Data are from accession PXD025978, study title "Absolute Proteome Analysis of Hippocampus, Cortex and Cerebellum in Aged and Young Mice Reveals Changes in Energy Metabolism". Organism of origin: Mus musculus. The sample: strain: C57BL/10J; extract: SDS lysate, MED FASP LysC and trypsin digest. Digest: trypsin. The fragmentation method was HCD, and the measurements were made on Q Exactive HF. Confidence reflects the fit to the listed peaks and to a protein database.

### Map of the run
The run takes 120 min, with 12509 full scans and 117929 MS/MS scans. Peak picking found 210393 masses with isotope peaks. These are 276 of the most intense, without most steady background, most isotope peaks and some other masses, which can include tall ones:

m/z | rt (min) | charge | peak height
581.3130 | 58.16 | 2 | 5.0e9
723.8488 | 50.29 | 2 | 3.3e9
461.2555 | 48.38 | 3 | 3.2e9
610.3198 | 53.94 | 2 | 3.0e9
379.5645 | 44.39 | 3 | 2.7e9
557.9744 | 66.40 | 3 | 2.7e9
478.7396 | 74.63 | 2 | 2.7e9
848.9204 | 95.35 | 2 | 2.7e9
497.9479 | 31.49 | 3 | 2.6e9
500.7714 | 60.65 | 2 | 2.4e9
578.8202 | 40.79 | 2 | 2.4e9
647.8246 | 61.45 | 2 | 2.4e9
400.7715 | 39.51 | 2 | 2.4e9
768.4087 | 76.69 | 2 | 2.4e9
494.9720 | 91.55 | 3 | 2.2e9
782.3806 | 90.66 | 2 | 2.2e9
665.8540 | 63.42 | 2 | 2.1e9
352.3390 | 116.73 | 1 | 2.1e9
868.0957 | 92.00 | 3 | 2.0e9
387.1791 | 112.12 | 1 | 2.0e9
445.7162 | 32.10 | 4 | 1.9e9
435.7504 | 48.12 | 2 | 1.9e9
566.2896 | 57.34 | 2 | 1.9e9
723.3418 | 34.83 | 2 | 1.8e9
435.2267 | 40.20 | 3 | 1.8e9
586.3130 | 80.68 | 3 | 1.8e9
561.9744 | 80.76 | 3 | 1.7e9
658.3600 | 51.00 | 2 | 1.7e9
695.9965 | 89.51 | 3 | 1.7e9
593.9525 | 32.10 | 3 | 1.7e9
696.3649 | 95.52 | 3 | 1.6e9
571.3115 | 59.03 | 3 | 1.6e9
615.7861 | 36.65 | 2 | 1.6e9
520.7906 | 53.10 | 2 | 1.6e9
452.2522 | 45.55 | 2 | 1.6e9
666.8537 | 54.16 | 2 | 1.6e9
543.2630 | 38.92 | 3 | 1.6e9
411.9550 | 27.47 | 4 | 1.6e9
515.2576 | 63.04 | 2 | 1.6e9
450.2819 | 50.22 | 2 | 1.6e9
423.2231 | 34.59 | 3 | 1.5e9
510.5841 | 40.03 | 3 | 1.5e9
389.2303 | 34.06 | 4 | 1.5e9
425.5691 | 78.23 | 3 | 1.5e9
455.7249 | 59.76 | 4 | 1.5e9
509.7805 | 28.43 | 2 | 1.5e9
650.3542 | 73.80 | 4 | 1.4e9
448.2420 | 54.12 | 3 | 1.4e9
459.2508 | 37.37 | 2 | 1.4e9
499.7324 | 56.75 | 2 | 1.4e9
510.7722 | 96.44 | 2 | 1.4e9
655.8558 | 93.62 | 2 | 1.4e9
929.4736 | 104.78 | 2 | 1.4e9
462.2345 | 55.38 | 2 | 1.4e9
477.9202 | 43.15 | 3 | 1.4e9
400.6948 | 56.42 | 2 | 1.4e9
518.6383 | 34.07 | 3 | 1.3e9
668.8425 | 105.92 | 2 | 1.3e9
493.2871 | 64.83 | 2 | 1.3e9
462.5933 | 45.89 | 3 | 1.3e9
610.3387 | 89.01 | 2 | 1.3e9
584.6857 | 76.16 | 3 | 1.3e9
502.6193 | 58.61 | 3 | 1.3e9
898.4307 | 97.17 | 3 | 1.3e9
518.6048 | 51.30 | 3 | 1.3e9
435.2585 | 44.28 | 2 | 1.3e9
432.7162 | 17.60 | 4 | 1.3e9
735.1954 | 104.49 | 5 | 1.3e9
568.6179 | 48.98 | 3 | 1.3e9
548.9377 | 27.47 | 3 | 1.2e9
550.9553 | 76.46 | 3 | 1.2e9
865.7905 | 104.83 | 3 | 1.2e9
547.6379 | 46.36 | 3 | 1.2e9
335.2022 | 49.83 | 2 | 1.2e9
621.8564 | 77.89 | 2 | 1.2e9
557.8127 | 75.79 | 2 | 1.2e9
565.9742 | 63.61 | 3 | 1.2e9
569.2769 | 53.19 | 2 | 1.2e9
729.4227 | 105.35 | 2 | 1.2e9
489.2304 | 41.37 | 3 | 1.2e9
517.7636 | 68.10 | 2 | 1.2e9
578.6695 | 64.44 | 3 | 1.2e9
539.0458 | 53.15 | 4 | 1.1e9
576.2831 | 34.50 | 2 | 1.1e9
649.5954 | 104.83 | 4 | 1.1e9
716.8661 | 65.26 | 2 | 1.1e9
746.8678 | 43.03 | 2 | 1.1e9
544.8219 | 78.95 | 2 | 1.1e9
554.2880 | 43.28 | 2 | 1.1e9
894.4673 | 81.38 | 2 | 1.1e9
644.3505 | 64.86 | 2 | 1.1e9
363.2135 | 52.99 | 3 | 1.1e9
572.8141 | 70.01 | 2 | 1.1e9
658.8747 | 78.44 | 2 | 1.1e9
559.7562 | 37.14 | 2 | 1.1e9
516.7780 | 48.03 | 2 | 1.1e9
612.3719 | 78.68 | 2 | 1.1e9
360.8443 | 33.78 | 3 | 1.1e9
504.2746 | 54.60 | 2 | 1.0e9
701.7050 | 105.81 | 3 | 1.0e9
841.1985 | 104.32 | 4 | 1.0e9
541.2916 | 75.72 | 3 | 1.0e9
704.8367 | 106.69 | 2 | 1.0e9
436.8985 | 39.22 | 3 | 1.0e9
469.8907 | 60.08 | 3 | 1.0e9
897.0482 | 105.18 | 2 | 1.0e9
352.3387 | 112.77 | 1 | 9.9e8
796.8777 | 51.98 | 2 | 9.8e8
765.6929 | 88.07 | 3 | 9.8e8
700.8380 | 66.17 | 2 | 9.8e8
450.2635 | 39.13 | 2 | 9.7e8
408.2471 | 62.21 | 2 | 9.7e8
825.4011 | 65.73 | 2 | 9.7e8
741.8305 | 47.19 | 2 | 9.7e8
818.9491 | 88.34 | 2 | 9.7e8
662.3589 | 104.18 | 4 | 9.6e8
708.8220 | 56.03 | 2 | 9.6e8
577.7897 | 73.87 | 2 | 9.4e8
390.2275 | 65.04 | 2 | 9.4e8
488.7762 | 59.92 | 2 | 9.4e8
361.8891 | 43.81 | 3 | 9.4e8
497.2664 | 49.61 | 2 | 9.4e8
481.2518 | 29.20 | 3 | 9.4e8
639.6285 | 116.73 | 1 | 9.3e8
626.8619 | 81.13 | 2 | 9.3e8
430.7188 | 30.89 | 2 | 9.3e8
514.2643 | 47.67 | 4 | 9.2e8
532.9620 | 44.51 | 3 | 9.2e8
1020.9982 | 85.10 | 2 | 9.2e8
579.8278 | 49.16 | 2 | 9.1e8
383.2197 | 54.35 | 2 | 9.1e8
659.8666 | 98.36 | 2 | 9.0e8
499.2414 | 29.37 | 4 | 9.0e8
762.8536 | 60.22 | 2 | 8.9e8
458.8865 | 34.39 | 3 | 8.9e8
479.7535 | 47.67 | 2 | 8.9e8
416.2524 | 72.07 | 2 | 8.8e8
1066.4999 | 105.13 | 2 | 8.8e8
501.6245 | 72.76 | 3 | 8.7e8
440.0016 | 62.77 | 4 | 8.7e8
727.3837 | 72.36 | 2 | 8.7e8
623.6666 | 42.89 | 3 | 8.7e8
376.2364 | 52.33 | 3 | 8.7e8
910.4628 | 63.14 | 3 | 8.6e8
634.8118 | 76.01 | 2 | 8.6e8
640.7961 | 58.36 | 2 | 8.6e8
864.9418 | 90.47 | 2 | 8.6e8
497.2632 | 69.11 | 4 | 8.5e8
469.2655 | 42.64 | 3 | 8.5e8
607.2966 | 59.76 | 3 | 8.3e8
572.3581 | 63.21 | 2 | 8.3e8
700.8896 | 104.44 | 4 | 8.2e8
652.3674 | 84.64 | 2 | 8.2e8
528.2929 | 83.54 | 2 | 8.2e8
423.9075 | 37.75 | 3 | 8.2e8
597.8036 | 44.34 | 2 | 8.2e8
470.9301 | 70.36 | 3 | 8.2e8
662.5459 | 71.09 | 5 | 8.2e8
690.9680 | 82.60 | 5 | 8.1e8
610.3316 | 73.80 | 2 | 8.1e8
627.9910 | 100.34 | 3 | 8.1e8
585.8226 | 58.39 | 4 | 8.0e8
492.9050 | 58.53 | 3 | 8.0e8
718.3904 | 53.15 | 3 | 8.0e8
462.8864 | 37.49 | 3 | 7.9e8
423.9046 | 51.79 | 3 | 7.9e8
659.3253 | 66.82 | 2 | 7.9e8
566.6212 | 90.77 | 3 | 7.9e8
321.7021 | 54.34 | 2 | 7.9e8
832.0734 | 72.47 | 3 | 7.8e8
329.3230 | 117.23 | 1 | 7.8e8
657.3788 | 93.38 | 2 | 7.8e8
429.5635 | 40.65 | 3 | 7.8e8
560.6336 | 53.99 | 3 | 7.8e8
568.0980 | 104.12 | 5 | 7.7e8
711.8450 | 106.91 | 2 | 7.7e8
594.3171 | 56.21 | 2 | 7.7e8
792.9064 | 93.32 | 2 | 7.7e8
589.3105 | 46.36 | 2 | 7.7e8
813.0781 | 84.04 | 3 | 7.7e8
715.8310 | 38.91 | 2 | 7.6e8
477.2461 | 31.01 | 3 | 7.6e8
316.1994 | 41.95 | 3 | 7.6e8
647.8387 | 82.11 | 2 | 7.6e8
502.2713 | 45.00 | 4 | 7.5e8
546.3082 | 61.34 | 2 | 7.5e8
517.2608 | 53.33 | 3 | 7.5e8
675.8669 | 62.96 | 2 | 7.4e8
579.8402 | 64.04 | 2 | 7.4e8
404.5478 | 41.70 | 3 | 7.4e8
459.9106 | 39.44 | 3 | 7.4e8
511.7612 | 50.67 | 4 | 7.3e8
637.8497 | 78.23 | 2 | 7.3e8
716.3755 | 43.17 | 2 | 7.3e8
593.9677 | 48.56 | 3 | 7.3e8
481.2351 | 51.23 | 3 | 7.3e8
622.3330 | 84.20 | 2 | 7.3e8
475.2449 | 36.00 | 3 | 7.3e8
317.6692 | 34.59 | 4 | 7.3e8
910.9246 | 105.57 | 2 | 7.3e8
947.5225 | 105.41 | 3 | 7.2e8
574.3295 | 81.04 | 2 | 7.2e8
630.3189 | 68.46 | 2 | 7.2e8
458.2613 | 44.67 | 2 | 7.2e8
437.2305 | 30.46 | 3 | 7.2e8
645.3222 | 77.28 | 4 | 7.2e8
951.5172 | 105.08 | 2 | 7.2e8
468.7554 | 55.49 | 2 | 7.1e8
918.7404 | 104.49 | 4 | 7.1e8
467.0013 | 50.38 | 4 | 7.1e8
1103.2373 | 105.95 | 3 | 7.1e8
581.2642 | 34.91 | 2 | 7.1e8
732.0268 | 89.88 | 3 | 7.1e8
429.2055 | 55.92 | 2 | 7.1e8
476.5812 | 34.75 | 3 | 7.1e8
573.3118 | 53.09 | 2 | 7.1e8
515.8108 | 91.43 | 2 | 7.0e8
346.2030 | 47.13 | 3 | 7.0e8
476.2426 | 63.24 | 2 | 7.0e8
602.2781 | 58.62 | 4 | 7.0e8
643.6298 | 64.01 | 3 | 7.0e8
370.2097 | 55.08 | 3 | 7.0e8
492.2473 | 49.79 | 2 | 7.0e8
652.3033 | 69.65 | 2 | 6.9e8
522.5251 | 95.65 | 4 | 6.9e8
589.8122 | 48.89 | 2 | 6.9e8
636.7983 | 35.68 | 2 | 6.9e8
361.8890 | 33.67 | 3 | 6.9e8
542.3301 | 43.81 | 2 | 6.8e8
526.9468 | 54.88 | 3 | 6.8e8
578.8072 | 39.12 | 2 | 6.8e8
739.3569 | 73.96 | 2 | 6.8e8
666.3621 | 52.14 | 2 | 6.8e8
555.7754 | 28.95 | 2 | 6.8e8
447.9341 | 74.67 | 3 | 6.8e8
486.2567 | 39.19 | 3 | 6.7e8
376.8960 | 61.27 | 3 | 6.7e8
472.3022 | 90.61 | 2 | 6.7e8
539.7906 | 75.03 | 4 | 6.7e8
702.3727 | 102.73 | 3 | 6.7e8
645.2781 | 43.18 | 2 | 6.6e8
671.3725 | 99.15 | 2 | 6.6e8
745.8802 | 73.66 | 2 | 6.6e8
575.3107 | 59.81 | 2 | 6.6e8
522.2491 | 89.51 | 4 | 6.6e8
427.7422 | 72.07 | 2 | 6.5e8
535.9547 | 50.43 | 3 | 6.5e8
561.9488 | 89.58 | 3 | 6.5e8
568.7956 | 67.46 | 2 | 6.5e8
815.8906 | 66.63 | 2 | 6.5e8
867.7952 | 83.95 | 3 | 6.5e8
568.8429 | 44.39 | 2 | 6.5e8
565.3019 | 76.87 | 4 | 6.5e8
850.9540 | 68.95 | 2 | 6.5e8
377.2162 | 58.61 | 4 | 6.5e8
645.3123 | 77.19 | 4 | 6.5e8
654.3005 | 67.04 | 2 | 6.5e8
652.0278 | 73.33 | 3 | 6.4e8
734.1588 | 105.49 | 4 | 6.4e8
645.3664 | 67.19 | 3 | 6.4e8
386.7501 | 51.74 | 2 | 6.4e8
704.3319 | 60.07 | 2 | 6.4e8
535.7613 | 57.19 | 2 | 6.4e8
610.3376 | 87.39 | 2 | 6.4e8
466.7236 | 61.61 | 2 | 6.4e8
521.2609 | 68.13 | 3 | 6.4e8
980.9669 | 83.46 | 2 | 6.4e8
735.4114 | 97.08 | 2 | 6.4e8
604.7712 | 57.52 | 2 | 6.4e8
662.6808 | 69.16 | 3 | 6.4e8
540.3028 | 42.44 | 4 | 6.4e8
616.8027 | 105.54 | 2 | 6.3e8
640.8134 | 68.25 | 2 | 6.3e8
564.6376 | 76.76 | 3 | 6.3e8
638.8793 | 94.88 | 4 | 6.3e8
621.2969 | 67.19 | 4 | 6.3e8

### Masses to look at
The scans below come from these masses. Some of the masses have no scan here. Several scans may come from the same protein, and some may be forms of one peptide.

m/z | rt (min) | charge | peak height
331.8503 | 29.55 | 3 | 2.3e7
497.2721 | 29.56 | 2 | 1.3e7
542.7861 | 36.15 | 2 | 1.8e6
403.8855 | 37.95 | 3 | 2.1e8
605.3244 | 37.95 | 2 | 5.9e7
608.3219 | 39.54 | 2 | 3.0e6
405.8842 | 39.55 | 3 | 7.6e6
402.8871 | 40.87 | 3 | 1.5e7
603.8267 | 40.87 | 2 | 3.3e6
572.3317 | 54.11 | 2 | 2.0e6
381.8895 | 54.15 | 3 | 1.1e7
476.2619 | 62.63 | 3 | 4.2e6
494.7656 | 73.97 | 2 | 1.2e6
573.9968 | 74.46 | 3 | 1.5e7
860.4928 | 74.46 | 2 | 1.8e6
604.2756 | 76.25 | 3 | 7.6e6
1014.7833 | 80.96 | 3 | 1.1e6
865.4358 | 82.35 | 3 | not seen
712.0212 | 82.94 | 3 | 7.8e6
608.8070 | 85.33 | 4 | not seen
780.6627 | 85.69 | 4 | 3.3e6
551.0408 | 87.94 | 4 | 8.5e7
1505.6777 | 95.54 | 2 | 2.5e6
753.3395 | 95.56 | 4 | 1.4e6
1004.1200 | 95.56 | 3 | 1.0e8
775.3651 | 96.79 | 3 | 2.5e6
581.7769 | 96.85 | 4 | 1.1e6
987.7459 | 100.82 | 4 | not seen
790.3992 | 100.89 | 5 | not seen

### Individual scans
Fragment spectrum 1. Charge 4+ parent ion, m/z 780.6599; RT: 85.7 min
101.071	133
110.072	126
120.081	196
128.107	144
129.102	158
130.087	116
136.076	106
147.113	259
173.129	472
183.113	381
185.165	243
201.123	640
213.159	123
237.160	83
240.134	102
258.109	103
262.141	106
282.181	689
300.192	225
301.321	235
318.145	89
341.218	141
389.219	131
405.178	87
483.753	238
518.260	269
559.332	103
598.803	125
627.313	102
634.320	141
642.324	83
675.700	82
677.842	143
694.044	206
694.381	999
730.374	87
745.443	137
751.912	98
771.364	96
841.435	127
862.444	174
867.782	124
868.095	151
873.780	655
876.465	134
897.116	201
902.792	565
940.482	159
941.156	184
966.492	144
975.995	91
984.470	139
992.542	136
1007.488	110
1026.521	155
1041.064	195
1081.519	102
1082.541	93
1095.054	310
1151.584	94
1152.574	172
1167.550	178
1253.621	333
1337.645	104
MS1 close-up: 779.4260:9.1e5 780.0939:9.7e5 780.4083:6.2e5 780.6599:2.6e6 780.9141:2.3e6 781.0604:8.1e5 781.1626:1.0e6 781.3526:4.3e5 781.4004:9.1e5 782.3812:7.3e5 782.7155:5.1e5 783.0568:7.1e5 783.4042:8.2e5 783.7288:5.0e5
Suggested sequence: VTVISPGYIHTNLSVNAVTADGSRYGALDK isolated at M+1 (99%)
Source protein: Dehydrogenase/reductase SDR family member 7B (Dhrs7b, Q99J47)
Annotation:
ion	m/z
b3-H2O	282.181
y25^3	873.780
b2	201.123
y26^3	902.792
a2	173.129
b2-H2O	183.113
y12	1253.621
y21^2	1095.054
y1	147.113
internal VI-CO	185.165
y9^2	483.753
b3	300.192
y17^2	862.444
y11	1152.574
y27^3	940.482
y1-H2O	129.102
y20^2	1026.521
y9	966.492
y24^3	841.435
immonium H	110.072
internal VI	213.159
y1-NH3	130.087
y2	262.141
immonium Y	136.076
y10	1081.519
y12^2	627.313
y22^2	1151.584
y19^2	975.995
internal PGY	318.145
internal SPGY	405.178
y21^3	730.374

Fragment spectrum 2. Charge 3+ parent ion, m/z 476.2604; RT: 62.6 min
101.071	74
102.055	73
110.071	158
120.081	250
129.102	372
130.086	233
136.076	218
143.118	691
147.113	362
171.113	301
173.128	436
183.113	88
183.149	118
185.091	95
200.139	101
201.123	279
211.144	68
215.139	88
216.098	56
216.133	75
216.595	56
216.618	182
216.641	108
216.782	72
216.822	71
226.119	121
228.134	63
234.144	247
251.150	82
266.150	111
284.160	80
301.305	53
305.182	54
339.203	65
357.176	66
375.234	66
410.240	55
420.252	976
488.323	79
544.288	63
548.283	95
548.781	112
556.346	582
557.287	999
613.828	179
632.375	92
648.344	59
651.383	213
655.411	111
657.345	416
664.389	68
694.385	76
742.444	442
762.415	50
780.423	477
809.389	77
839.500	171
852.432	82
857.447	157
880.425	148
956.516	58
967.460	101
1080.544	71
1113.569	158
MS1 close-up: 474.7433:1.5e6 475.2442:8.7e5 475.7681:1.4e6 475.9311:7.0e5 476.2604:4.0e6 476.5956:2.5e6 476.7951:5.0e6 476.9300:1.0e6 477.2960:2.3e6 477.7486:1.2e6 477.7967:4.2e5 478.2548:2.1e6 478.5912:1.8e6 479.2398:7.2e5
Suggested sequence: ISIPFRSAYSASK (99%)
Source protein: Dehydrogenase/reductase SDR family member 7B (Dhrs7b, Q99J47)
Annotation:
ion	m/z
y10^2	557.287
a2	173.128
y12^2	657.345
y1-H2O	129.102
y1	147.113
b2	201.123
immonium F	120.081
y2	234.144
y1-NH3	130.086
immonium Y	136.076
y11^2	613.828
y10	1113.569
y10-H2O^2+i	548.781
y10-H2O^2	548.283
b2-H2O	183.113
y2-H2O	216.133
y7^2	357.176
y12-H2O^2	648.344
y3	305.182
Further peaks fit a co-eluting peptide: LPSVPQIAK (2+), giving b2 211.144, y5 556.346, y6 655.411, y7 742.444, y8 839.500

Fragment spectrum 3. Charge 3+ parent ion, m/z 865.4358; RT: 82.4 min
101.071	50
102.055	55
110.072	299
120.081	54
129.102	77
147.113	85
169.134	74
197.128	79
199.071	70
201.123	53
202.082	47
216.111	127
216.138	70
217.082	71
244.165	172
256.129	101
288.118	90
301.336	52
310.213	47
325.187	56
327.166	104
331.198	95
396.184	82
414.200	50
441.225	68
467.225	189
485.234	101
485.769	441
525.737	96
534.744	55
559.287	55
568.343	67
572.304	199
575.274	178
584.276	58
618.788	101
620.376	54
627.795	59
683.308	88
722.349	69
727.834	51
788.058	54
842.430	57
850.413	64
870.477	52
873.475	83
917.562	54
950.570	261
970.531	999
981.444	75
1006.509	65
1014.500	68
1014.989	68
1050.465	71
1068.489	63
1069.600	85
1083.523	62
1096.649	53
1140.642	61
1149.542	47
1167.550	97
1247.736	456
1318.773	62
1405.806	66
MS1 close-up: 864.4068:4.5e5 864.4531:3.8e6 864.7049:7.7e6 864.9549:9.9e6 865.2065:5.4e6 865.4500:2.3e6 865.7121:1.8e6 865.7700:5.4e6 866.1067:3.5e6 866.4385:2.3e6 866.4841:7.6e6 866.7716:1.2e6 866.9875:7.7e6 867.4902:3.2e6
Suggested sequence: FPQSVYQMSVSEAAVPGEEVGRVK (85%)
Source protein: Cadherin-11 (Cdh11, P55288)
Annotation:
ion	m/z
y9	970.531
y9^2	485.769
b10	1167.550
internal SEA	288.118
y10	1069.600
y1	147.113
y8	873.475
y1-H2O	129.102
b8	981.444
b9-H2O	1050.465
b6	722.349
b7	850.413
b9	1068.489
y11	1140.642
internal AVPG	325.187
immonium E	102.055
b5	559.287
immonium F	120.081
immonium Q	101.071
b10-H2O	1149.542

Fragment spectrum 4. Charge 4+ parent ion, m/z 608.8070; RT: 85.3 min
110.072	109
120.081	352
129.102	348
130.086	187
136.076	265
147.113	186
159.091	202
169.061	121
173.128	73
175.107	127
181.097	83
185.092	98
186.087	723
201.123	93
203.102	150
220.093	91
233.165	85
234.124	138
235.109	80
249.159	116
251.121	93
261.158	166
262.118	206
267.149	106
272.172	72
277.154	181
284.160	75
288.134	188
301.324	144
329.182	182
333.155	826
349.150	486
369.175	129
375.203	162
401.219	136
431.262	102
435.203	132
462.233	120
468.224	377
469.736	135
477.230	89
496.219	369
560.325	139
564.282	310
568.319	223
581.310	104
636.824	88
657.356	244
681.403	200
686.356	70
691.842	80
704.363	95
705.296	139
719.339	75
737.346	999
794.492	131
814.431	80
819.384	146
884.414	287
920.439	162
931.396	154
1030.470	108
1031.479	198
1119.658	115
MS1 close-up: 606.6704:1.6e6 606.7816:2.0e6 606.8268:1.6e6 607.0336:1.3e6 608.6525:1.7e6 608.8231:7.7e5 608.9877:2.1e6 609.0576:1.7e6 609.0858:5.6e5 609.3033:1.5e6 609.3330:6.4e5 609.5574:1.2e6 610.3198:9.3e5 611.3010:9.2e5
Suggested sequence: no reliable match
Some peaks fit a peptide that may have been co-isolated: KWDTCAPEVILHAVGGK (3+), giving y1 147.113, y3 261.158, y5 431.262, y6 568.319, y7 681.403, y8 794.492, b8 931.396, b9 1030.470, y11 1119.658

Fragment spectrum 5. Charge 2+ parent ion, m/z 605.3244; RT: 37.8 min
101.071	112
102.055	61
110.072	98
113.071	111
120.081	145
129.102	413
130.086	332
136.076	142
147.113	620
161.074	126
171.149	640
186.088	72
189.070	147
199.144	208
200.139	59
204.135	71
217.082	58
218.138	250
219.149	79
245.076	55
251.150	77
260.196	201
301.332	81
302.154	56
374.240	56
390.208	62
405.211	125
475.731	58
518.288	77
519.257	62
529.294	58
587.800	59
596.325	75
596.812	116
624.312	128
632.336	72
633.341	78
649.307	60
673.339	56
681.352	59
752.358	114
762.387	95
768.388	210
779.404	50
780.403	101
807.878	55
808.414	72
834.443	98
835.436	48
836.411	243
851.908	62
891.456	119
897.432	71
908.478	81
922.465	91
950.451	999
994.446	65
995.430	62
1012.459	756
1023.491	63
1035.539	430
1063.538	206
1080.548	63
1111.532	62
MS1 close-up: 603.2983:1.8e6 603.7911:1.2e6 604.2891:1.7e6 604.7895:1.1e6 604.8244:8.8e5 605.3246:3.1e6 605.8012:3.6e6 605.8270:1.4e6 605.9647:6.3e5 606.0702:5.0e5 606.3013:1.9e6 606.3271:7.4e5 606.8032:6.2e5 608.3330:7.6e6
Suggested sequence: GMLARGSYNIK (99%)
Source protein: Rho GDP-dissociation inhibitor 1 (Arhgdia, Q99PT1)
Annotation:
ion	m/z
b9	950.451
y1	147.113
a10	1035.539
y1-H2O	129.102
y1-NH3	130.086
b8	836.411
b10	1063.538
y2	260.196
b2	189.070
immonium Y	136.076
a2	161.074
y8-NH3	891.456
prec-NH3^2	596.812
prec-H2O^2	596.325
a8	808.414
y6	681.352
b9^2	475.731
b5	529.294
y3	374.240
b7	673.339
b3	302.154
Further peaks fit a co-eluting peptide: VVDEYSLNSGK (2+), giving b2 199.144, y2 204.135, y4 405.211, y7 768.388, y8 897.432, y9 1012.459, y10 1111.532

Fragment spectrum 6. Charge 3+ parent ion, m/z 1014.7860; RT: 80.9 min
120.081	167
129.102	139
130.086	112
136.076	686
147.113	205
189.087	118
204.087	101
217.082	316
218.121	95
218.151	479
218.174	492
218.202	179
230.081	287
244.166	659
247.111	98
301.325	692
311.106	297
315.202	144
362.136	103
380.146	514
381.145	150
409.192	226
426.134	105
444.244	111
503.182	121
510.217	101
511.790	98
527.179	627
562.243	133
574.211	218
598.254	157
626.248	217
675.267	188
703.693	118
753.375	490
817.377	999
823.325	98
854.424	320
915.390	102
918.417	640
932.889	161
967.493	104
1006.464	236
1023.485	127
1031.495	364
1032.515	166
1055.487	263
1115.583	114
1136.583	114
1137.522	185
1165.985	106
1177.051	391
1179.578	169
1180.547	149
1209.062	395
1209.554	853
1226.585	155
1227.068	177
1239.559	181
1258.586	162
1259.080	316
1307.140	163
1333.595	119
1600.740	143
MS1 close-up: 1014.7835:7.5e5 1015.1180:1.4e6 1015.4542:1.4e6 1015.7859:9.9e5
Suggested sequence: TDYM[Oxidation]VGSYGPRAEEYEFLTPM[Oxidation]EEAPK (99%)
Source protein: Rho GDP-dissociation inhibitor 1 (Arhgdia, Q99PT1)
Annotation:
ion	m/z
y7	817.377
y21^2+i	1209.554
immonium Y	136.076
y2	244.166
y8	918.417
b4	527.179
b3	380.146
y7-CH4SO	753.375
y21^2	1209.062
y21-CH4SO^2	1177.051
y9	1031.495
y8-CH4SO	854.424
b2	217.082
y22^2+i	1259.080
internal YM[Oxidation]	311.106
y18^2	1055.487
y7^2	409.192
b5	626.248
y1	147.113
immonium F	120.081
y22^2	1258.586
b16^2	932.889
a5	598.254
y22-CH4SO^2	1226.585
y20^2	1180.547
y3	315.202
y1-H2O	129.102
internal PM[Oxidation]EE	503.182
a2	189.087
y1-NH3	130.086
y4	444.244
internal DYM[Oxidation]	426.134
b3-H2O	362.136
internal M[Oxidation]V	247.111

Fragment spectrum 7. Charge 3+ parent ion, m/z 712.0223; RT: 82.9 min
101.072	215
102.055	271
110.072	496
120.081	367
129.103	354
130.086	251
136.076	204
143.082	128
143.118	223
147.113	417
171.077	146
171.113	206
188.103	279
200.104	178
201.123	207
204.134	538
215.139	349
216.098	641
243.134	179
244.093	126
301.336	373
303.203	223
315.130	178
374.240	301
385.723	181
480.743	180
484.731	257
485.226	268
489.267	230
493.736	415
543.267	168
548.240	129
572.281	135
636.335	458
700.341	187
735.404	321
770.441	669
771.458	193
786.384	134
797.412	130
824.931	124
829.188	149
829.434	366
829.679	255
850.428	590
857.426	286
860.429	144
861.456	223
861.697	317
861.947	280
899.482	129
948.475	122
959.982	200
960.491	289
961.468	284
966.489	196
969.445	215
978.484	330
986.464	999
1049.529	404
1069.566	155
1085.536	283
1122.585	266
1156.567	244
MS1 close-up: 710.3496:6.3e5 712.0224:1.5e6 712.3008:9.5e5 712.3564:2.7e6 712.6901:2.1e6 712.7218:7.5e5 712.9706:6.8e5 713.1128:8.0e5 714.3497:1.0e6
Suggested sequence: NTAQGRSAAEVAQDVFDAVGK (99%)
Source protein: Dehydrogenase/reductase SDR family member 7B (Dhrs7b, Q99J47)
Annotation:
ion	m/z
b10	986.464
b2	216.098
y8	850.428
y2	204.134
y6	636.335
y1	147.113
b10^2	493.736
y10	1049.529
immonium F	120.081
y1-H2O	129.103
y9	978.484
y7	735.404
y4	374.240
y9-H2O	960.491
b9	857.426
y9-NH3	961.468
b11	1085.536
a2	188.103
immonium E	102.055
b10-NH3^2	485.226
b10-H2O^2	484.731
y1-NH3	130.086
b12	1156.567
y5	489.267
internal VA-CO	143.118
y3	303.203
immonium Q	101.072
b10-NH3	969.445
internal VA	171.113
y19^2	959.982
b14^2	700.341
y9-H2O^2	480.743
internal AQD	315.130
internal AQ	200.104
b11^2	543.267
y17^2	860.429
b8	786.384
internal AA	143.082
internal QD	244.093

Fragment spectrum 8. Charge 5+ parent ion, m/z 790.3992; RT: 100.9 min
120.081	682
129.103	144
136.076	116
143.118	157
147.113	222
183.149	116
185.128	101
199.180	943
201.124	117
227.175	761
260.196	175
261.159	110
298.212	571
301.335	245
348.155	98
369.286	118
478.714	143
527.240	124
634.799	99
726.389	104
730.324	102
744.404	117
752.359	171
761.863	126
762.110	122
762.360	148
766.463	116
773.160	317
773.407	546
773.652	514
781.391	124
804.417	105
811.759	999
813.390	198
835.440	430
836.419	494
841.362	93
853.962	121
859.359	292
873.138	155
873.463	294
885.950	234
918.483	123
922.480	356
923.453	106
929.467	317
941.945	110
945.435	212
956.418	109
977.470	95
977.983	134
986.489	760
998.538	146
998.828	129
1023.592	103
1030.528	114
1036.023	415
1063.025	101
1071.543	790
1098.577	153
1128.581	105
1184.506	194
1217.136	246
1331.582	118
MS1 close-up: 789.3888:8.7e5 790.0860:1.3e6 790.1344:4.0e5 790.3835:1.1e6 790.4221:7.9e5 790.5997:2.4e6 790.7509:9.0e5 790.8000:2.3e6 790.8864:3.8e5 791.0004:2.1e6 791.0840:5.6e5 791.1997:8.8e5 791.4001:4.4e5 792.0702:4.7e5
Suggested sequence: ISVEDADEPPMFLAPSYIHEVQENAAAGTVVGRVHAK (90%)
Source protein: Cadherin-11 (Cdh11, P55288)
Annotation:
ion	m/z
y23^3	811.759
immonium F	120.081
y24^3	835.440
b8	859.359
y23^2	1217.136
y1	147.113
b11	1184.506
y25^3	873.138
y1-H2O	129.103
y18^2	918.483
y17^2	853.962
b12	1331.582
b2	201.124
immonium Y	136.076
y7	766.463
y29^3	1030.528
b9	956.418
y10	1023.592
b7	730.324
internal PSY	348.155
b8-H2O	841.362

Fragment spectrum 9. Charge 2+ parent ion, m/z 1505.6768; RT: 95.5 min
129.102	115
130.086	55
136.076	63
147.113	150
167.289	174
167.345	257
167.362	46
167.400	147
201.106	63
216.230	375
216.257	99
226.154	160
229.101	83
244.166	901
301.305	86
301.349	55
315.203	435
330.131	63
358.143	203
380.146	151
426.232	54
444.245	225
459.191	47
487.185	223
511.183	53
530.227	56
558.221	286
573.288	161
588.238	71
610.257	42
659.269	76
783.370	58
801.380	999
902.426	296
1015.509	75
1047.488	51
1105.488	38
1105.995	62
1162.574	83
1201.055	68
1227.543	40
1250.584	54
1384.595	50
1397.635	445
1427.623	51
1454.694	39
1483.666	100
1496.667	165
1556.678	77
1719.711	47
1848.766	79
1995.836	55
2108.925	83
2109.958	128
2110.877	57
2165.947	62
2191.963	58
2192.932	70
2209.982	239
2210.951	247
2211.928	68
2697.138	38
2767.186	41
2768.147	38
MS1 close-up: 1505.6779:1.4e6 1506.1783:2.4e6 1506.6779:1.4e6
Compared with scan 6, the neutral mass is about 32.00 Da lighter. Shared peaks include scan 6's b3, y1, y2, y3 and y4.
Suggested sequence: TDYMVGSYGPRAEEYEFLTPMEEAPK (99%)
Source protein: Rho GDP-dissociation inhibitor 1 (Arhgdia, Q99PT1)
Annotation:
ion	m/z
y7	801.380
y2	244.166
y24^2	1397.635
y3	315.203
y8	902.426
internal PMEEA	558.221
b19	2209.982
y4	444.245
internal PMEE	487.185
internal PME	358.143
prec-H2O^2	1496.667
y5	573.288
y2-H2O	226.154
b3	380.146
y1	147.113
y1-H2O	129.102
b18	2108.925
y10	1162.574
internal PM	229.101
b16	1848.766
b14	1556.678
y9	1015.509
b19-NH3	2192.932
y21^2	1201.055
internal PM-CO	201.106
immonium Y	136.076
internal AEE	330.131
b19^2+i	1105.995
y7-H2O	783.370
b19-H2O	2191.963
b17	1995.836
y1-NH3	130.086
y22^2	1250.584
y4-H2O	426.232
b4	511.183
b13	1427.623
y18^2	1047.488
internal TPME	459.191
b15	1719.711
b5	610.257
b24	2767.186
b11	1227.543
y12	1454.694
b19^2	1105.488

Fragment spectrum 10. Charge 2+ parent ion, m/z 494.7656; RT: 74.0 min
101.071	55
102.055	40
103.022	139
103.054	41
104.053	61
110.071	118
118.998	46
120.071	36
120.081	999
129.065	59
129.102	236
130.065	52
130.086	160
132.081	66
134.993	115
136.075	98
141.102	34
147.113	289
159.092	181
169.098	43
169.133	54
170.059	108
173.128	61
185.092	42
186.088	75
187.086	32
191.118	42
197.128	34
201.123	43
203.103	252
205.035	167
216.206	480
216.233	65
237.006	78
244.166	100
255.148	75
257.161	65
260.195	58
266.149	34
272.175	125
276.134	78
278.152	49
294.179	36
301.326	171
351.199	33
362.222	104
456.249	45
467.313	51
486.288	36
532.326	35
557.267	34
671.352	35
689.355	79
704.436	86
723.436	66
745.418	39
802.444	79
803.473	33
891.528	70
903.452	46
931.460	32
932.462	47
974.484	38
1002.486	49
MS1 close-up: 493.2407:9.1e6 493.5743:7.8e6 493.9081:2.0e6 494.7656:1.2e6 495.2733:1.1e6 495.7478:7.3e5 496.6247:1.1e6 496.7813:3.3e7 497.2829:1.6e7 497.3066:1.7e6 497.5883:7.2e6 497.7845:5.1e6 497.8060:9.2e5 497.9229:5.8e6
Suggested sequence: WIEQWVK (98%)
Source protein: Adenylate kinase isoenzyme 6 (Ak6, Q8VCP8)
Annotation:
ion	m/z
y1	147.113
y1-H2O	129.102
immonium W	159.092
y1-NH3	130.086
a2	272.175
y6	802.444
y5	689.355
immonium Q	101.071
immonium E	102.055
y5-H2O	671.352
b4	557.267

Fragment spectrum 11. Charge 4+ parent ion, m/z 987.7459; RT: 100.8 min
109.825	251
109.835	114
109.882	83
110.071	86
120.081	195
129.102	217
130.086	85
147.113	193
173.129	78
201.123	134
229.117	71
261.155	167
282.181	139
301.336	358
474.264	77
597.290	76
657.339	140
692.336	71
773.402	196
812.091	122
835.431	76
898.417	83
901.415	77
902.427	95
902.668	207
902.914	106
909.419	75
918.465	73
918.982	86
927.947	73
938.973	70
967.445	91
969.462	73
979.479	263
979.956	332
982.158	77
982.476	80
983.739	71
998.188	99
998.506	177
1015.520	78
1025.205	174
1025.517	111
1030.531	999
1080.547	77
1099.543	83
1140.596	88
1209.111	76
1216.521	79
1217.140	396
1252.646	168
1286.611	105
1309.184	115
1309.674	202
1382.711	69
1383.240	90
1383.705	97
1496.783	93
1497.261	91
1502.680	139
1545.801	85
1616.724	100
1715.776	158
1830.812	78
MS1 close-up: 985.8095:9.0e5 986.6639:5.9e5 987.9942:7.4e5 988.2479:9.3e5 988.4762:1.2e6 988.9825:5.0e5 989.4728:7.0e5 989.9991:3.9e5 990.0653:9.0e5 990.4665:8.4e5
The same neutral mass as scan 8, in a different charge state and at about the same time. Shared peaks include scan 8's b2, y1, y23^2, y24^3 and y29^3.
Suggested sequence: ISVEDADEPPMFLAPSYIHEVQENAAAGTVVGRVHAK (60%)
Source protein: Cadherin-11 (Cdh11, P55288), if the peptide is right
Annotation:
ion	m/z
y29^3	1030.531
y23^2	1217.140
y1-H2O	129.102
y25^2+i	1309.674
immonium F	120.081
y1	147.113
y24^2	1252.646
internal PPMFLA	657.339
b3-H2O	282.181
b2	201.123
y25^2	1309.184
y28^3	998.188
y28^2	1496.783
immonium H	110.071
y1-NH3	130.086
a2	173.129
b6-H2O	597.290
y24^3	835.431
y26^2	1382.711

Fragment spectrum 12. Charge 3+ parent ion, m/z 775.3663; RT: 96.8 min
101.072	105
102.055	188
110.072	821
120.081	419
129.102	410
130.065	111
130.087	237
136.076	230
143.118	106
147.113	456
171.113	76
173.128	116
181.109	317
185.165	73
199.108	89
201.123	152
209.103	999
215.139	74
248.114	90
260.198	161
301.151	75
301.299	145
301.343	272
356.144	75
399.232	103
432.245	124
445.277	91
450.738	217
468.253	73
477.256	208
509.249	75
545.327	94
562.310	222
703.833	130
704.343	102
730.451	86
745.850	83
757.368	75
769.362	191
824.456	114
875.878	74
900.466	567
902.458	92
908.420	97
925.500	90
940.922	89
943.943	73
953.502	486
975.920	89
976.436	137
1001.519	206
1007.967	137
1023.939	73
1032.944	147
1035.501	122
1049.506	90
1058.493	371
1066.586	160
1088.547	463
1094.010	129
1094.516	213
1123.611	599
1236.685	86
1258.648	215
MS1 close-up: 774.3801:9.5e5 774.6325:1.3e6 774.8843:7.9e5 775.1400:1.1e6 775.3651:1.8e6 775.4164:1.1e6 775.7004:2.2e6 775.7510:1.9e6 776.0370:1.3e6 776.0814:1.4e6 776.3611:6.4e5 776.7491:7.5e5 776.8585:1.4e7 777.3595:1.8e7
Suggested sequence: HATQAFFDCLRAEMEEANIK (99%)
Source protein: Dehydrogenase/reductase SDR family member 7B (Dhrs7b, Q99J47)
Annotation:
ion	m/z
b2	209.103
immonium H	110.072
y1	147.113
immonium F	120.081
y1-H2O	129.102
y18^2	1058.493
a2	181.109
y1-NH3	130.087
y19^2+i	1094.516
prec-H2O^3	769.362
immonium E	102.055
y2	260.198
b18^2	1032.944
y17^2	1007.967
y12^2	703.833
y19^2	1094.010
immonium Q	101.072
y15^2	908.420
y4	445.277
y18-H2O^2	1049.506
b17^2	975.920
b13^2	745.850
b5	509.249
internal ATQ	301.151
b15^2	875.878
y16^2	943.943
b18-H2O^2	1023.939

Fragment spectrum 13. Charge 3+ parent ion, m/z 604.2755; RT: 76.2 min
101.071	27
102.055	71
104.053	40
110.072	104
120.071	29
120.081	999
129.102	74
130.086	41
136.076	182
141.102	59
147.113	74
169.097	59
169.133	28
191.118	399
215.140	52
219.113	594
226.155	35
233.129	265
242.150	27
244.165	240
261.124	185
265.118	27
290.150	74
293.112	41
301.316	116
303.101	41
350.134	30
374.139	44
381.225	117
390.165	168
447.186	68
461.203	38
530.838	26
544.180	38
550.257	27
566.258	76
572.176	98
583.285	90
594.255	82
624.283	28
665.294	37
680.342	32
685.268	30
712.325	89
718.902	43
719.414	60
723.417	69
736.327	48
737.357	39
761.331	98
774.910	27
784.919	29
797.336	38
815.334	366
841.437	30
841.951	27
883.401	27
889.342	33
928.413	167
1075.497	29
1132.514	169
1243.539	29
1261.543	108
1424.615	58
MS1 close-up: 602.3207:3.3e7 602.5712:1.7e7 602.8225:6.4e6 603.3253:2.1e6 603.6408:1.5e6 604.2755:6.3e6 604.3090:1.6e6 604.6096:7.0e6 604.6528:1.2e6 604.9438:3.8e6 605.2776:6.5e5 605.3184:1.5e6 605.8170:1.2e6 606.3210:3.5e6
Suggested sequence: FAAPYEGFICESDHPK (99%)
Source protein: Cadherin-11 (Cdh11, P55288)
Annotation:
ion	m/z
immonium F	120.081
b2	219.113
y3^2	191.118
y7	815.334
internal PY-CO	233.129
y2	244.165
internal PY	261.124
immonium Y	136.076
y10	1132.514
internal PYE	390.165
y8	928.413
y3	381.225
y11	1261.543
immonium H	110.072
y13^2	761.331
y5	583.285
y6	712.325
internal PYEGF	594.255
y5-NH3	566.258
b3	290.150
y1	147.113
y1-H2O	129.102
immonium E	102.055
internal PYEG	447.186
internal AP	169.097
internal AP-CO	141.102
y12	1424.615
b7	736.327
y1-NH3	130.086
internal YE	293.112
internal APYE	461.203
y7-H2O	797.336
y2-H2O	226.155
internal YEG	350.134
y9	1075.497
y11-H2O	1243.539
b5	550.257
internal YE-CO	265.118
b8	883.401

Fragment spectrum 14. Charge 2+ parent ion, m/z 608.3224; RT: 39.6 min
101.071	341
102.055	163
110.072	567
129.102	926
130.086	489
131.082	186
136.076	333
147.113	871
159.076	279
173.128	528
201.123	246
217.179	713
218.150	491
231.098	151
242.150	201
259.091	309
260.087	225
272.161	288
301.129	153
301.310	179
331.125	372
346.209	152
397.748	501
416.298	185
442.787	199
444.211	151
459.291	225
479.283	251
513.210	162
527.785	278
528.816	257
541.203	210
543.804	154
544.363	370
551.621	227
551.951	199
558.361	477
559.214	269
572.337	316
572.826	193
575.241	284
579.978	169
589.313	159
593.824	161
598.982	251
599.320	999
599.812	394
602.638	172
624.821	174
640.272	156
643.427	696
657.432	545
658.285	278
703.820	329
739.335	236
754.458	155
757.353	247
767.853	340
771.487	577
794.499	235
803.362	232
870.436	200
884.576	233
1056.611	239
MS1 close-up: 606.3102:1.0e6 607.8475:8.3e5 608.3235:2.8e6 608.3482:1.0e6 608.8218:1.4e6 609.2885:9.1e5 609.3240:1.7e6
Suggested sequence: EEYHVVIQAK (99%)
Source protein: Cadherin-11 (Cdh11, P55288)
Annotation:
ion	m/z
prec-H2O^2	599.320
y1-H2O	129.102
y1	147.113
immonium H	110.072
y6	657.432
y7^2	397.748
y2	218.150
y1-NH3	130.086
y5	558.361
prec-NH3^2	599.812
immonium Q	101.071
immonium Y	136.076
b2	259.091
b5	658.285
b4	559.214
y8^2	479.283
b6	757.353
y2-NH3	201.123
b6-H2O	739.335
y4	459.291
b4-H2O	541.203
internal IQ	242.150
b7	870.436
a1	102.055
b5-H2O	640.272
y9^2	543.804
internal YH	301.129
y3	346.209
a2	231.098

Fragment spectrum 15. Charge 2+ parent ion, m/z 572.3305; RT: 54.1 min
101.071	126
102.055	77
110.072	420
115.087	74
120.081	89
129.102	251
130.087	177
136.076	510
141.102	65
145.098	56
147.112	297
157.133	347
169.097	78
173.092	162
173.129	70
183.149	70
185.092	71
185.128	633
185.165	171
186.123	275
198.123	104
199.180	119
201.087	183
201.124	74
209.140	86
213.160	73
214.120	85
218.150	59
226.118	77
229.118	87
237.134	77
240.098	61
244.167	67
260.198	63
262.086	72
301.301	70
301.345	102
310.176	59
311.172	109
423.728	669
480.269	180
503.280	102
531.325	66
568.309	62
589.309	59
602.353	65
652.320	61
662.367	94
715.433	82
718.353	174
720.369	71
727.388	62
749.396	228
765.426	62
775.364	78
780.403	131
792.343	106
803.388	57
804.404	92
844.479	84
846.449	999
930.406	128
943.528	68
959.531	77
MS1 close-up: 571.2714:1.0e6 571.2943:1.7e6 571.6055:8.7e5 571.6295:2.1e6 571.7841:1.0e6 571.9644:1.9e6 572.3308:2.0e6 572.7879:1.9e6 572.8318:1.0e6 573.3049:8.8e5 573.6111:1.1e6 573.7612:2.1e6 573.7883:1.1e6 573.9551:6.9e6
Suggested sequence: ALLPSMVERK (99%)
Source protein: Dehydrogenase/reductase SDR family member 7B (Dhrs7b, Q99J47)
Annotation:
ion	m/z
y7	846.449
y7^2	423.728
b2	185.128
a2	157.133
y1	147.112
y1-H2O	129.102
y6	749.396
y8^2	480.269
y1-NH3	130.087
y5	662.367
immonium E	102.055
y8	959.531
y4	531.325

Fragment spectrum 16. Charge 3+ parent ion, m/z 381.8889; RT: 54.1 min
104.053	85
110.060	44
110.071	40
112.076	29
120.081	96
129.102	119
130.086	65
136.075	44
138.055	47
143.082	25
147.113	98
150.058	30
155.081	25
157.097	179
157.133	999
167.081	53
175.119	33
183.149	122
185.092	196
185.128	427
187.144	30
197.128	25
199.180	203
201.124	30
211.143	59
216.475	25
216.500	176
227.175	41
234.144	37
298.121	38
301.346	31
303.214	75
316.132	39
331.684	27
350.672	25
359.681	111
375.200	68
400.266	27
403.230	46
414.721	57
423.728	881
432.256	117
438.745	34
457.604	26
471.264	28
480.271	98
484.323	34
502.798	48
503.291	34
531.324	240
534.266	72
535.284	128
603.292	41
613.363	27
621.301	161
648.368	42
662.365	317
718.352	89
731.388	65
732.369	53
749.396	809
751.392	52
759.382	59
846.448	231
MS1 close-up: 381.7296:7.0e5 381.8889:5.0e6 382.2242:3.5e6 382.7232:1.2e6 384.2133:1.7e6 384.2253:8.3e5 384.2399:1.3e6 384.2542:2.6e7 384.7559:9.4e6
Same neutral mass as scan 15, at another charge and at about the same time. Shared peaks include that scan's b2, y1, y4, y5, y6, y7, y7^2 and y8^2.
Suggested sequence: ALLPSMVERK (99%)
Source protein: Dehydrogenase/reductase SDR family member 7B (Dhrs7b, Q99J47)
Annotation:
ion	m/z
a2	157.133
y7^2	423.728
y6	749.396
b2	185.128
y5	662.365
y4	531.324
y7	846.448
internal LL-CO	199.180
internal PS	185.092
internal PS-CO	157.097
internal LP-CO	183.149
y1-H2O	129.102
y3	432.256
y1	147.113
y8^2	480.271
immonium M	104.053
y2	303.214
y6^2	375.200
y1-NH3	130.086
y6-H2O	731.388
internal LP	211.143
y7-H2O^2	414.721
y6-NH3	732.369
internal PS-H2O	167.081
internal LL	227.175
internal PSM	316.132
internal PSM-H2O	298.121
y8-H2O^2	471.264
y5^2	331.684

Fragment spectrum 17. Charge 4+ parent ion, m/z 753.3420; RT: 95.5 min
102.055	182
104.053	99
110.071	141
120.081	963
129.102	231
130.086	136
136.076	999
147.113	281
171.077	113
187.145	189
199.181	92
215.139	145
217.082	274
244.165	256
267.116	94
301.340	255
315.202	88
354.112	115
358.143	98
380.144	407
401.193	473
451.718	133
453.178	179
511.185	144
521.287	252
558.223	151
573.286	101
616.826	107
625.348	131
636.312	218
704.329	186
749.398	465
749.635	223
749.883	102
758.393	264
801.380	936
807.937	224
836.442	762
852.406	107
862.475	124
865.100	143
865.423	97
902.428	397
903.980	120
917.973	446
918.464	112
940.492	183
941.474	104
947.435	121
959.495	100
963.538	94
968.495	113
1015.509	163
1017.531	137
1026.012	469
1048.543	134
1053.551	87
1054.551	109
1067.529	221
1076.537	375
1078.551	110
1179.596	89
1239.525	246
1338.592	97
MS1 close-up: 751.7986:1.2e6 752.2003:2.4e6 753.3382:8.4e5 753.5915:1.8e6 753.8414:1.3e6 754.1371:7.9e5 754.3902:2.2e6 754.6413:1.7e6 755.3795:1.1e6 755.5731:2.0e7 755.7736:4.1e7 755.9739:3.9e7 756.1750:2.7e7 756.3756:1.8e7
Same neutral mass as scan 9, at another charge and at about the same time. Shared peaks include scan 9's b4, y1, y2, y3, y5, y7, y8 and y9.
Suggested sequence: TDYMVGSYGPRAEEYEFLTPMEEAPK (90%)
Source protein: Rho GDP-dissociation inhibitor 1 (Arhgdia, Q99PT1)
Annotation:
ion	m/z
immonium Y	136.076
immonium F	120.081
y7	801.380
y7^2	401.193
b3	380.144
y8	902.428
y1	147.113
b2	217.082
y2	244.165
y1-H2O	129.102
internal LT-CO	187.145
y6	704.329
immonium E	102.055
y9	1015.509
internal PMEEA	558.223
internal LT	215.139
b4	511.185
y1-NH3	130.086
y8^2	451.718
y5	573.286
immonium M	104.053
internal PME	358.143
y3	315.202

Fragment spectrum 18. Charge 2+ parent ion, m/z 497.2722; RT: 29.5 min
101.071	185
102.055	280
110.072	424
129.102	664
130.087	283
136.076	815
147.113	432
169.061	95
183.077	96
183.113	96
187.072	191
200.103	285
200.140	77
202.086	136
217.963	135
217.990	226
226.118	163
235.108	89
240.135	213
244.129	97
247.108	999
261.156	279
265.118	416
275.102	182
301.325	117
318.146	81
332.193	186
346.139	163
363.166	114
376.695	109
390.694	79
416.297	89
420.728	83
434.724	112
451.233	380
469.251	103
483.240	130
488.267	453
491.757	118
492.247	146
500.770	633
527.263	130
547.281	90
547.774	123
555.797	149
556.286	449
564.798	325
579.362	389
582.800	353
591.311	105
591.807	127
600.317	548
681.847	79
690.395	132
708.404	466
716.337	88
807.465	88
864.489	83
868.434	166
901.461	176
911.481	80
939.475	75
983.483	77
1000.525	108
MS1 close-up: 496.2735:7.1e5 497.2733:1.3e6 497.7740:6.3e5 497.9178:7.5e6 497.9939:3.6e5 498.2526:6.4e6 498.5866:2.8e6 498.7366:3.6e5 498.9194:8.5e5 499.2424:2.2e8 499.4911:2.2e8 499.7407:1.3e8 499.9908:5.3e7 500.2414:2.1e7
Suggested sequence: EGVEYRIK (99%)
Source protein: Rho GDP-dissociation inhibitor 1 (Arhgdia, Q99PT1)
Annotation:
ion	m/z
immonium Y	136.076
y1-H2O	129.102
y5	708.404
prec-H2O^2	488.267
y1	147.113
y4	579.362
y1-NH3	130.087
a1	102.055
b2	187.072
y5-H2O	690.395
b2-H2O	169.061
y3	416.297
y6	807.465
b6-H2O	716.337
y7	864.489

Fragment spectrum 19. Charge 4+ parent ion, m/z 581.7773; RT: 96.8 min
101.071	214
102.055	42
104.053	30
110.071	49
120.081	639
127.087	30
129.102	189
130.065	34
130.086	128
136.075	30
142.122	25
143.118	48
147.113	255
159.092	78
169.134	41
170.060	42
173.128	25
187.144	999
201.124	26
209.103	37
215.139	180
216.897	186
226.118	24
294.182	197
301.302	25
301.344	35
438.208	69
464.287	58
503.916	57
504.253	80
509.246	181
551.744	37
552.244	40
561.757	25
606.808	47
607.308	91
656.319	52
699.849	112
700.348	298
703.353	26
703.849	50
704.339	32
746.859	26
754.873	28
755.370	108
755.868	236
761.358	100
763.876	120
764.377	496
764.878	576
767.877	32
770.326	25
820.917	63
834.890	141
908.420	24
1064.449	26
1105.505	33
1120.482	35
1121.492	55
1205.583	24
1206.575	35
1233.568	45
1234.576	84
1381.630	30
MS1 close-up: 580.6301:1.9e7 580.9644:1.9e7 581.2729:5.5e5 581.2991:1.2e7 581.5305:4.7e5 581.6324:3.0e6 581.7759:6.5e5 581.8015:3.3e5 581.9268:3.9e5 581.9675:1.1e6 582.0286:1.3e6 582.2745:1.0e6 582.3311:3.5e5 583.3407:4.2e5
The same neutral mass as scan 12, at another charge and at about the same time. Recurring here: that scan's b2, b5, y1, y12^2 and y15^2.
Suggested sequence: HATQAFFDCLRAEMEEANIK (90%)
Source protein: Dehydrogenase/reductase SDR family member 7B (Dhrs7b, Q99J47)
Annotation:
ion	m/z
immonium F	120.081
y1	147.113
immonium Q	101.071
y1-H2O	129.102
b5	509.246
y14^2	834.890
y1-NH3	130.086
y13^2	761.358
b4	438.208
b6	656.319
y12^2	703.849
immonium H	110.071
immonium E	102.055
b2	209.103
immonium M	104.053
y6	703.353
y15^2	908.420

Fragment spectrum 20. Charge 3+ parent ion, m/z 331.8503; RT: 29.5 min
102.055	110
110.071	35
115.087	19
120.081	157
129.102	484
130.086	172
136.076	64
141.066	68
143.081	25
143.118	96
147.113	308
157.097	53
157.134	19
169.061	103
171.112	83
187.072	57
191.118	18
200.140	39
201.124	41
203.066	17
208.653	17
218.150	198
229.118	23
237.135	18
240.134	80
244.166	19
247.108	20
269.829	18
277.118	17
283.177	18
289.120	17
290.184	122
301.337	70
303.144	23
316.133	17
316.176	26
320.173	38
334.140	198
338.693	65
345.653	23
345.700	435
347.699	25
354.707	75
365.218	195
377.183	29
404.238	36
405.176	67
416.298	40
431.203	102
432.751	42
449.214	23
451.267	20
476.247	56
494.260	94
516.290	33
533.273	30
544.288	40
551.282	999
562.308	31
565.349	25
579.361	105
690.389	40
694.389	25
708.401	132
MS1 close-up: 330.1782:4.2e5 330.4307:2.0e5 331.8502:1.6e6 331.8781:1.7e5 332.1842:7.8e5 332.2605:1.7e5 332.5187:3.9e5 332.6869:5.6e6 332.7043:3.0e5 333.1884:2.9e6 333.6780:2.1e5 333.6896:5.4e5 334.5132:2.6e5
The same neutral mass as scan 18, at another charge and at about the same time. The peaks in common include scan 18's b2, y1, y3, y4 and y5.
Suggested sequence: EGVEYRIK (99%)
Source protein: Rho GDP-dissociation inhibitor 1 (Arhgdia, Q99PT1)
Annotation:
ion	m/z
y1-H2O	129.102
y5-H2O^2	345.700
y1	147.113
y1-NH3	130.086
y5	708.401
y4^2	290.184
a1	102.055
y4	579.361
b2-H2O	169.061
internal EYR-H2O	431.203
y5^2	354.707
immonium Y	136.076
b2	187.072
y7^2	432.751
y3	416.298
y5-H2O	690.389
y3-NH3^2	200.140
y6^2	404.238
internal EYR	449.214
y6^3	269.829
y3^2	208.653

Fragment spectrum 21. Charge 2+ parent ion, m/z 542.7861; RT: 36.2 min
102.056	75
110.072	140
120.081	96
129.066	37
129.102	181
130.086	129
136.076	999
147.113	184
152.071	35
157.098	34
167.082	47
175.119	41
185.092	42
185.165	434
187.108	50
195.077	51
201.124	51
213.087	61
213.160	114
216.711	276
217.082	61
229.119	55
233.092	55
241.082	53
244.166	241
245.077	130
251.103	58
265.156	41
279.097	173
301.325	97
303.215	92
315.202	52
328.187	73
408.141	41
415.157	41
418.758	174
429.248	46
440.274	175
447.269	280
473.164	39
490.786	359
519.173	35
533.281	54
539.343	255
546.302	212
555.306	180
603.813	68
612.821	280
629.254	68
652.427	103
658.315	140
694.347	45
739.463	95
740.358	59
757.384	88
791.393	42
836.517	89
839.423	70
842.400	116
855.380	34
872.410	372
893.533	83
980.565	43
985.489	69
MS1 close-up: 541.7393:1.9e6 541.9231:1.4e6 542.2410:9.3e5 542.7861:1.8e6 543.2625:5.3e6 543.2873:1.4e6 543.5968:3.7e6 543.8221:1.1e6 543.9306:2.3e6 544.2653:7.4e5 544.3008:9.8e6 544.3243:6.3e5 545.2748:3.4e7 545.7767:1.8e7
Suggested sequence: VLDVNDNAPK (99%)
Source protein: Cadherin-11 (Cdh11, P55288) (or a close relative)
Annotation:
ion	m/z
a2	185.165
y8	872.410
y2	244.166
y1	147.113
y1-H2O	129.102
y6	658.315
y1-NH3	130.086
b2	213.160
y7	757.384
b3	328.187
y9	985.489
y7-NH3	740.358
y3	315.202
y4	429.248
internal NDNA	415.157
y8-NH3	855.380

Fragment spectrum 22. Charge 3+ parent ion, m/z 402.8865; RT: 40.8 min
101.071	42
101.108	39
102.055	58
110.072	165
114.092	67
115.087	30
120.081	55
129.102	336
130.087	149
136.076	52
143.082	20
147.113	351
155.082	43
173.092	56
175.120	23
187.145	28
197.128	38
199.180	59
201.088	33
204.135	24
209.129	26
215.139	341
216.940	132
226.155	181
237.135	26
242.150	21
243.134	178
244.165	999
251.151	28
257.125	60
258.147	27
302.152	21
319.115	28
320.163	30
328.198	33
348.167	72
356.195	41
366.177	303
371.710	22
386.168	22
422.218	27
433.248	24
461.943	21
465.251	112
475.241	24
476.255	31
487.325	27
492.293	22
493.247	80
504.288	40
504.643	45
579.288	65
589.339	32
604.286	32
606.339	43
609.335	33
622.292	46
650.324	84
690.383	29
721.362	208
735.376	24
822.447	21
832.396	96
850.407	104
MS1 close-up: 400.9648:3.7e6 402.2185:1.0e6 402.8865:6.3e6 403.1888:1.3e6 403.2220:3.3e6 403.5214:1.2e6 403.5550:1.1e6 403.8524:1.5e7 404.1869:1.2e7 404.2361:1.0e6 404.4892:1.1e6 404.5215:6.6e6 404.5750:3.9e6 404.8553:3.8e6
Suggested sequence: IEAANVHIDPK (99%)
Source protein: Cadherin-11 (Cdh11, P55288)
Annotation:
ion	m/z
y2	244.165
y1	147.113
a2	215.139
y1-H2O	129.102
internal HID	366.177
y2-H2O	226.155
b2	243.134
immonium H	110.072
y1-NH3	130.087
internal AAN	257.125
immonium E	102.055
internal EA-CO	173.092
internal AANV	356.195
immonium K	101.108
y5	609.335
internal EA	201.088
internal AA-CO	115.087
internal HI	251.151
internal VH	237.135
b7	735.376
internal EAAN	386.168
y7	822.447
internal AA	143.082

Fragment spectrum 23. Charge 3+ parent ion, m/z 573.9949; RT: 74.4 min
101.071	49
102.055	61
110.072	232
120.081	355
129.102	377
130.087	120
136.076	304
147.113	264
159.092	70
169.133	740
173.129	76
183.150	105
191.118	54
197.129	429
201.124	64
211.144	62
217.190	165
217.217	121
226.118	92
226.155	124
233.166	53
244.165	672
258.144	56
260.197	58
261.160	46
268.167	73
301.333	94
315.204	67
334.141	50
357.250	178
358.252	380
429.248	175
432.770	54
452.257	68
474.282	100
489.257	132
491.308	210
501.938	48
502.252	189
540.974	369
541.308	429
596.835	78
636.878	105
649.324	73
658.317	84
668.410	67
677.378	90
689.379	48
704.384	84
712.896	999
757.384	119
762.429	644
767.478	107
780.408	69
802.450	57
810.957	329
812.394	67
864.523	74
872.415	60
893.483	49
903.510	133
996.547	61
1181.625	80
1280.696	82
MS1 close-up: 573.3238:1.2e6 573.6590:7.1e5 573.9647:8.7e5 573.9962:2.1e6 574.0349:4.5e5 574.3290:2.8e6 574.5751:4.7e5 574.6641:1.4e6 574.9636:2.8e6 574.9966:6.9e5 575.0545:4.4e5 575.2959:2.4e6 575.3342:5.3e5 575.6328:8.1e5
Against scan 21, the neutral mass is about 635.41 Da heavier. Recurring here: scan 21's y1, y2, y3, y4, y6, y7 and y8.
Suggested sequence: VPVAIRVLDVNDNAPK (99%)
Source protein: Cadherin-11 (Cdh11, P55288)
Annotation:
ion	m/z
y13^2	712.896
a2	169.133
y2	244.165
y14^2	762.429
y15^3+i	541.308
b2	197.129
y1-H2O	129.102
y15^3	540.974
y15^2	810.957
y1	147.113
y4	429.248
y2-H2O	226.155
y1-NH3	130.087
y7	757.384
y12^2	677.378
y6	658.317
y13-NH3^2	704.384
internal PVA	268.167
y3	315.204
y8	872.415
y15-NH3^2	802.450

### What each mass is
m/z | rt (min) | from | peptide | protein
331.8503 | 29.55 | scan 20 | EGVEYRIK | Arhgdia
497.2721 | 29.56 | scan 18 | EGVEYRIK | Arhgdia
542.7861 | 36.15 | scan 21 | VLDVNDNAPK | Cdh11 (or a close relative)
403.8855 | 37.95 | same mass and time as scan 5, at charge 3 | GMLARGSYNIK | Arhgdia
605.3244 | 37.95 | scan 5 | GMLARGSYNIK | Arhgdia
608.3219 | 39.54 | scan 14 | EEYHVVIQAK | Cdh11
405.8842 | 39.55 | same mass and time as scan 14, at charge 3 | EEYHVVIQAK | Cdh11
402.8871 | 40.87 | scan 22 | IEAANVHIDPK | Cdh11
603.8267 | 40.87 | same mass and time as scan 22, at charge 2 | IEAANVHIDPK | Cdh11
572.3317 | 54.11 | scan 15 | ALLPSMVERK | Dhrs7b
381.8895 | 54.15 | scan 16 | ALLPSMVERK | Dhrs7b
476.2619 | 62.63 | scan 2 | ISIPFRSAYSASK | Dhrs7b
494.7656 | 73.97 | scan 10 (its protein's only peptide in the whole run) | WIEQWVK | Ak6 (rests on one peptide)
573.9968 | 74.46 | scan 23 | VPVAIRVLDVNDNAPK | Cdh11
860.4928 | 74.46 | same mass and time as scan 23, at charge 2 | VPVAIRVLDVNDNAPK | Cdh11
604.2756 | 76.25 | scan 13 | FAAPYEGFICESDHPK | Cdh11
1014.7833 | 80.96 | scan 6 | TDYM[Oxidation]VGSYGPRAEEYEFLTPM[Oxidation]EEAPK | Arhgdia
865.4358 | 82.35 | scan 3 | FPQSVYQMSVSEAAVPGEEVGRVK | Cdh11
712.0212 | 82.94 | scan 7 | NTAQGRSAAEVAQDVFDAVGK | Dhrs7b
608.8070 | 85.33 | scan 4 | not assigned | -
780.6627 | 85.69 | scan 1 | VTVISPGYIHTNLSVNAVTADGSRYGALDK isolated at M+1 | Dhrs7b
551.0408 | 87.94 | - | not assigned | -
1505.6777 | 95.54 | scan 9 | TDYMVGSYGPRAEEYEFLTPMEEAPK | Arhgdia
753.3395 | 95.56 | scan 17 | TDYMVGSYGPRAEEYEFLTPMEEAPK | Arhgdia
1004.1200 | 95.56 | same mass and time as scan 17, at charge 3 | TDYMVGSYGPRAEEYEFLTPMEEAPK | Arhgdia
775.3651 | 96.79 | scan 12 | HATQAFFDCLRAEMEEANIK | Dhrs7b
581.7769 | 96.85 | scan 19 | HATQAFFDCLRAEMEEANIK | Dhrs7b
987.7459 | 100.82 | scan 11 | ISVEDADEPPMFLAPSYIHEVQENAAAGTVVGRVHAK (uncertain) | Cdh11, if the peptide is right
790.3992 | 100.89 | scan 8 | ISVEDADEPPMFLAPSYIHEVQENAAAGTVVGRVHAK | Cdh11

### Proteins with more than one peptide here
- Scans 1, 2, 7, 12, 15, 16 and 19: 5 peptides of Dehydrogenase/reductase SDR family member 7B (Dhrs7b, Q99J47). These scans cover residues 174-183 and 197-280 of its 323 residues.
- Scans 3, 8, 13, 14, 21, 22 and 23: 7 peptides of Cadherin-11 (Cdh11, P55288). These scans cover residues 230-239, 268-291, 347-357, 372-408 and 472-503 of its 796 residues. 1 of the peptides could also come from a close relative. Scan 11 may belong here too.
- Scans 5, 6, 9, 17, 18 and 20: 3 peptides of Rho GDP-dissociation inhibitor 1 (Arhgdia, Q99PT1). These scans cover residues 106-113 and 142-178 of its 204 residues.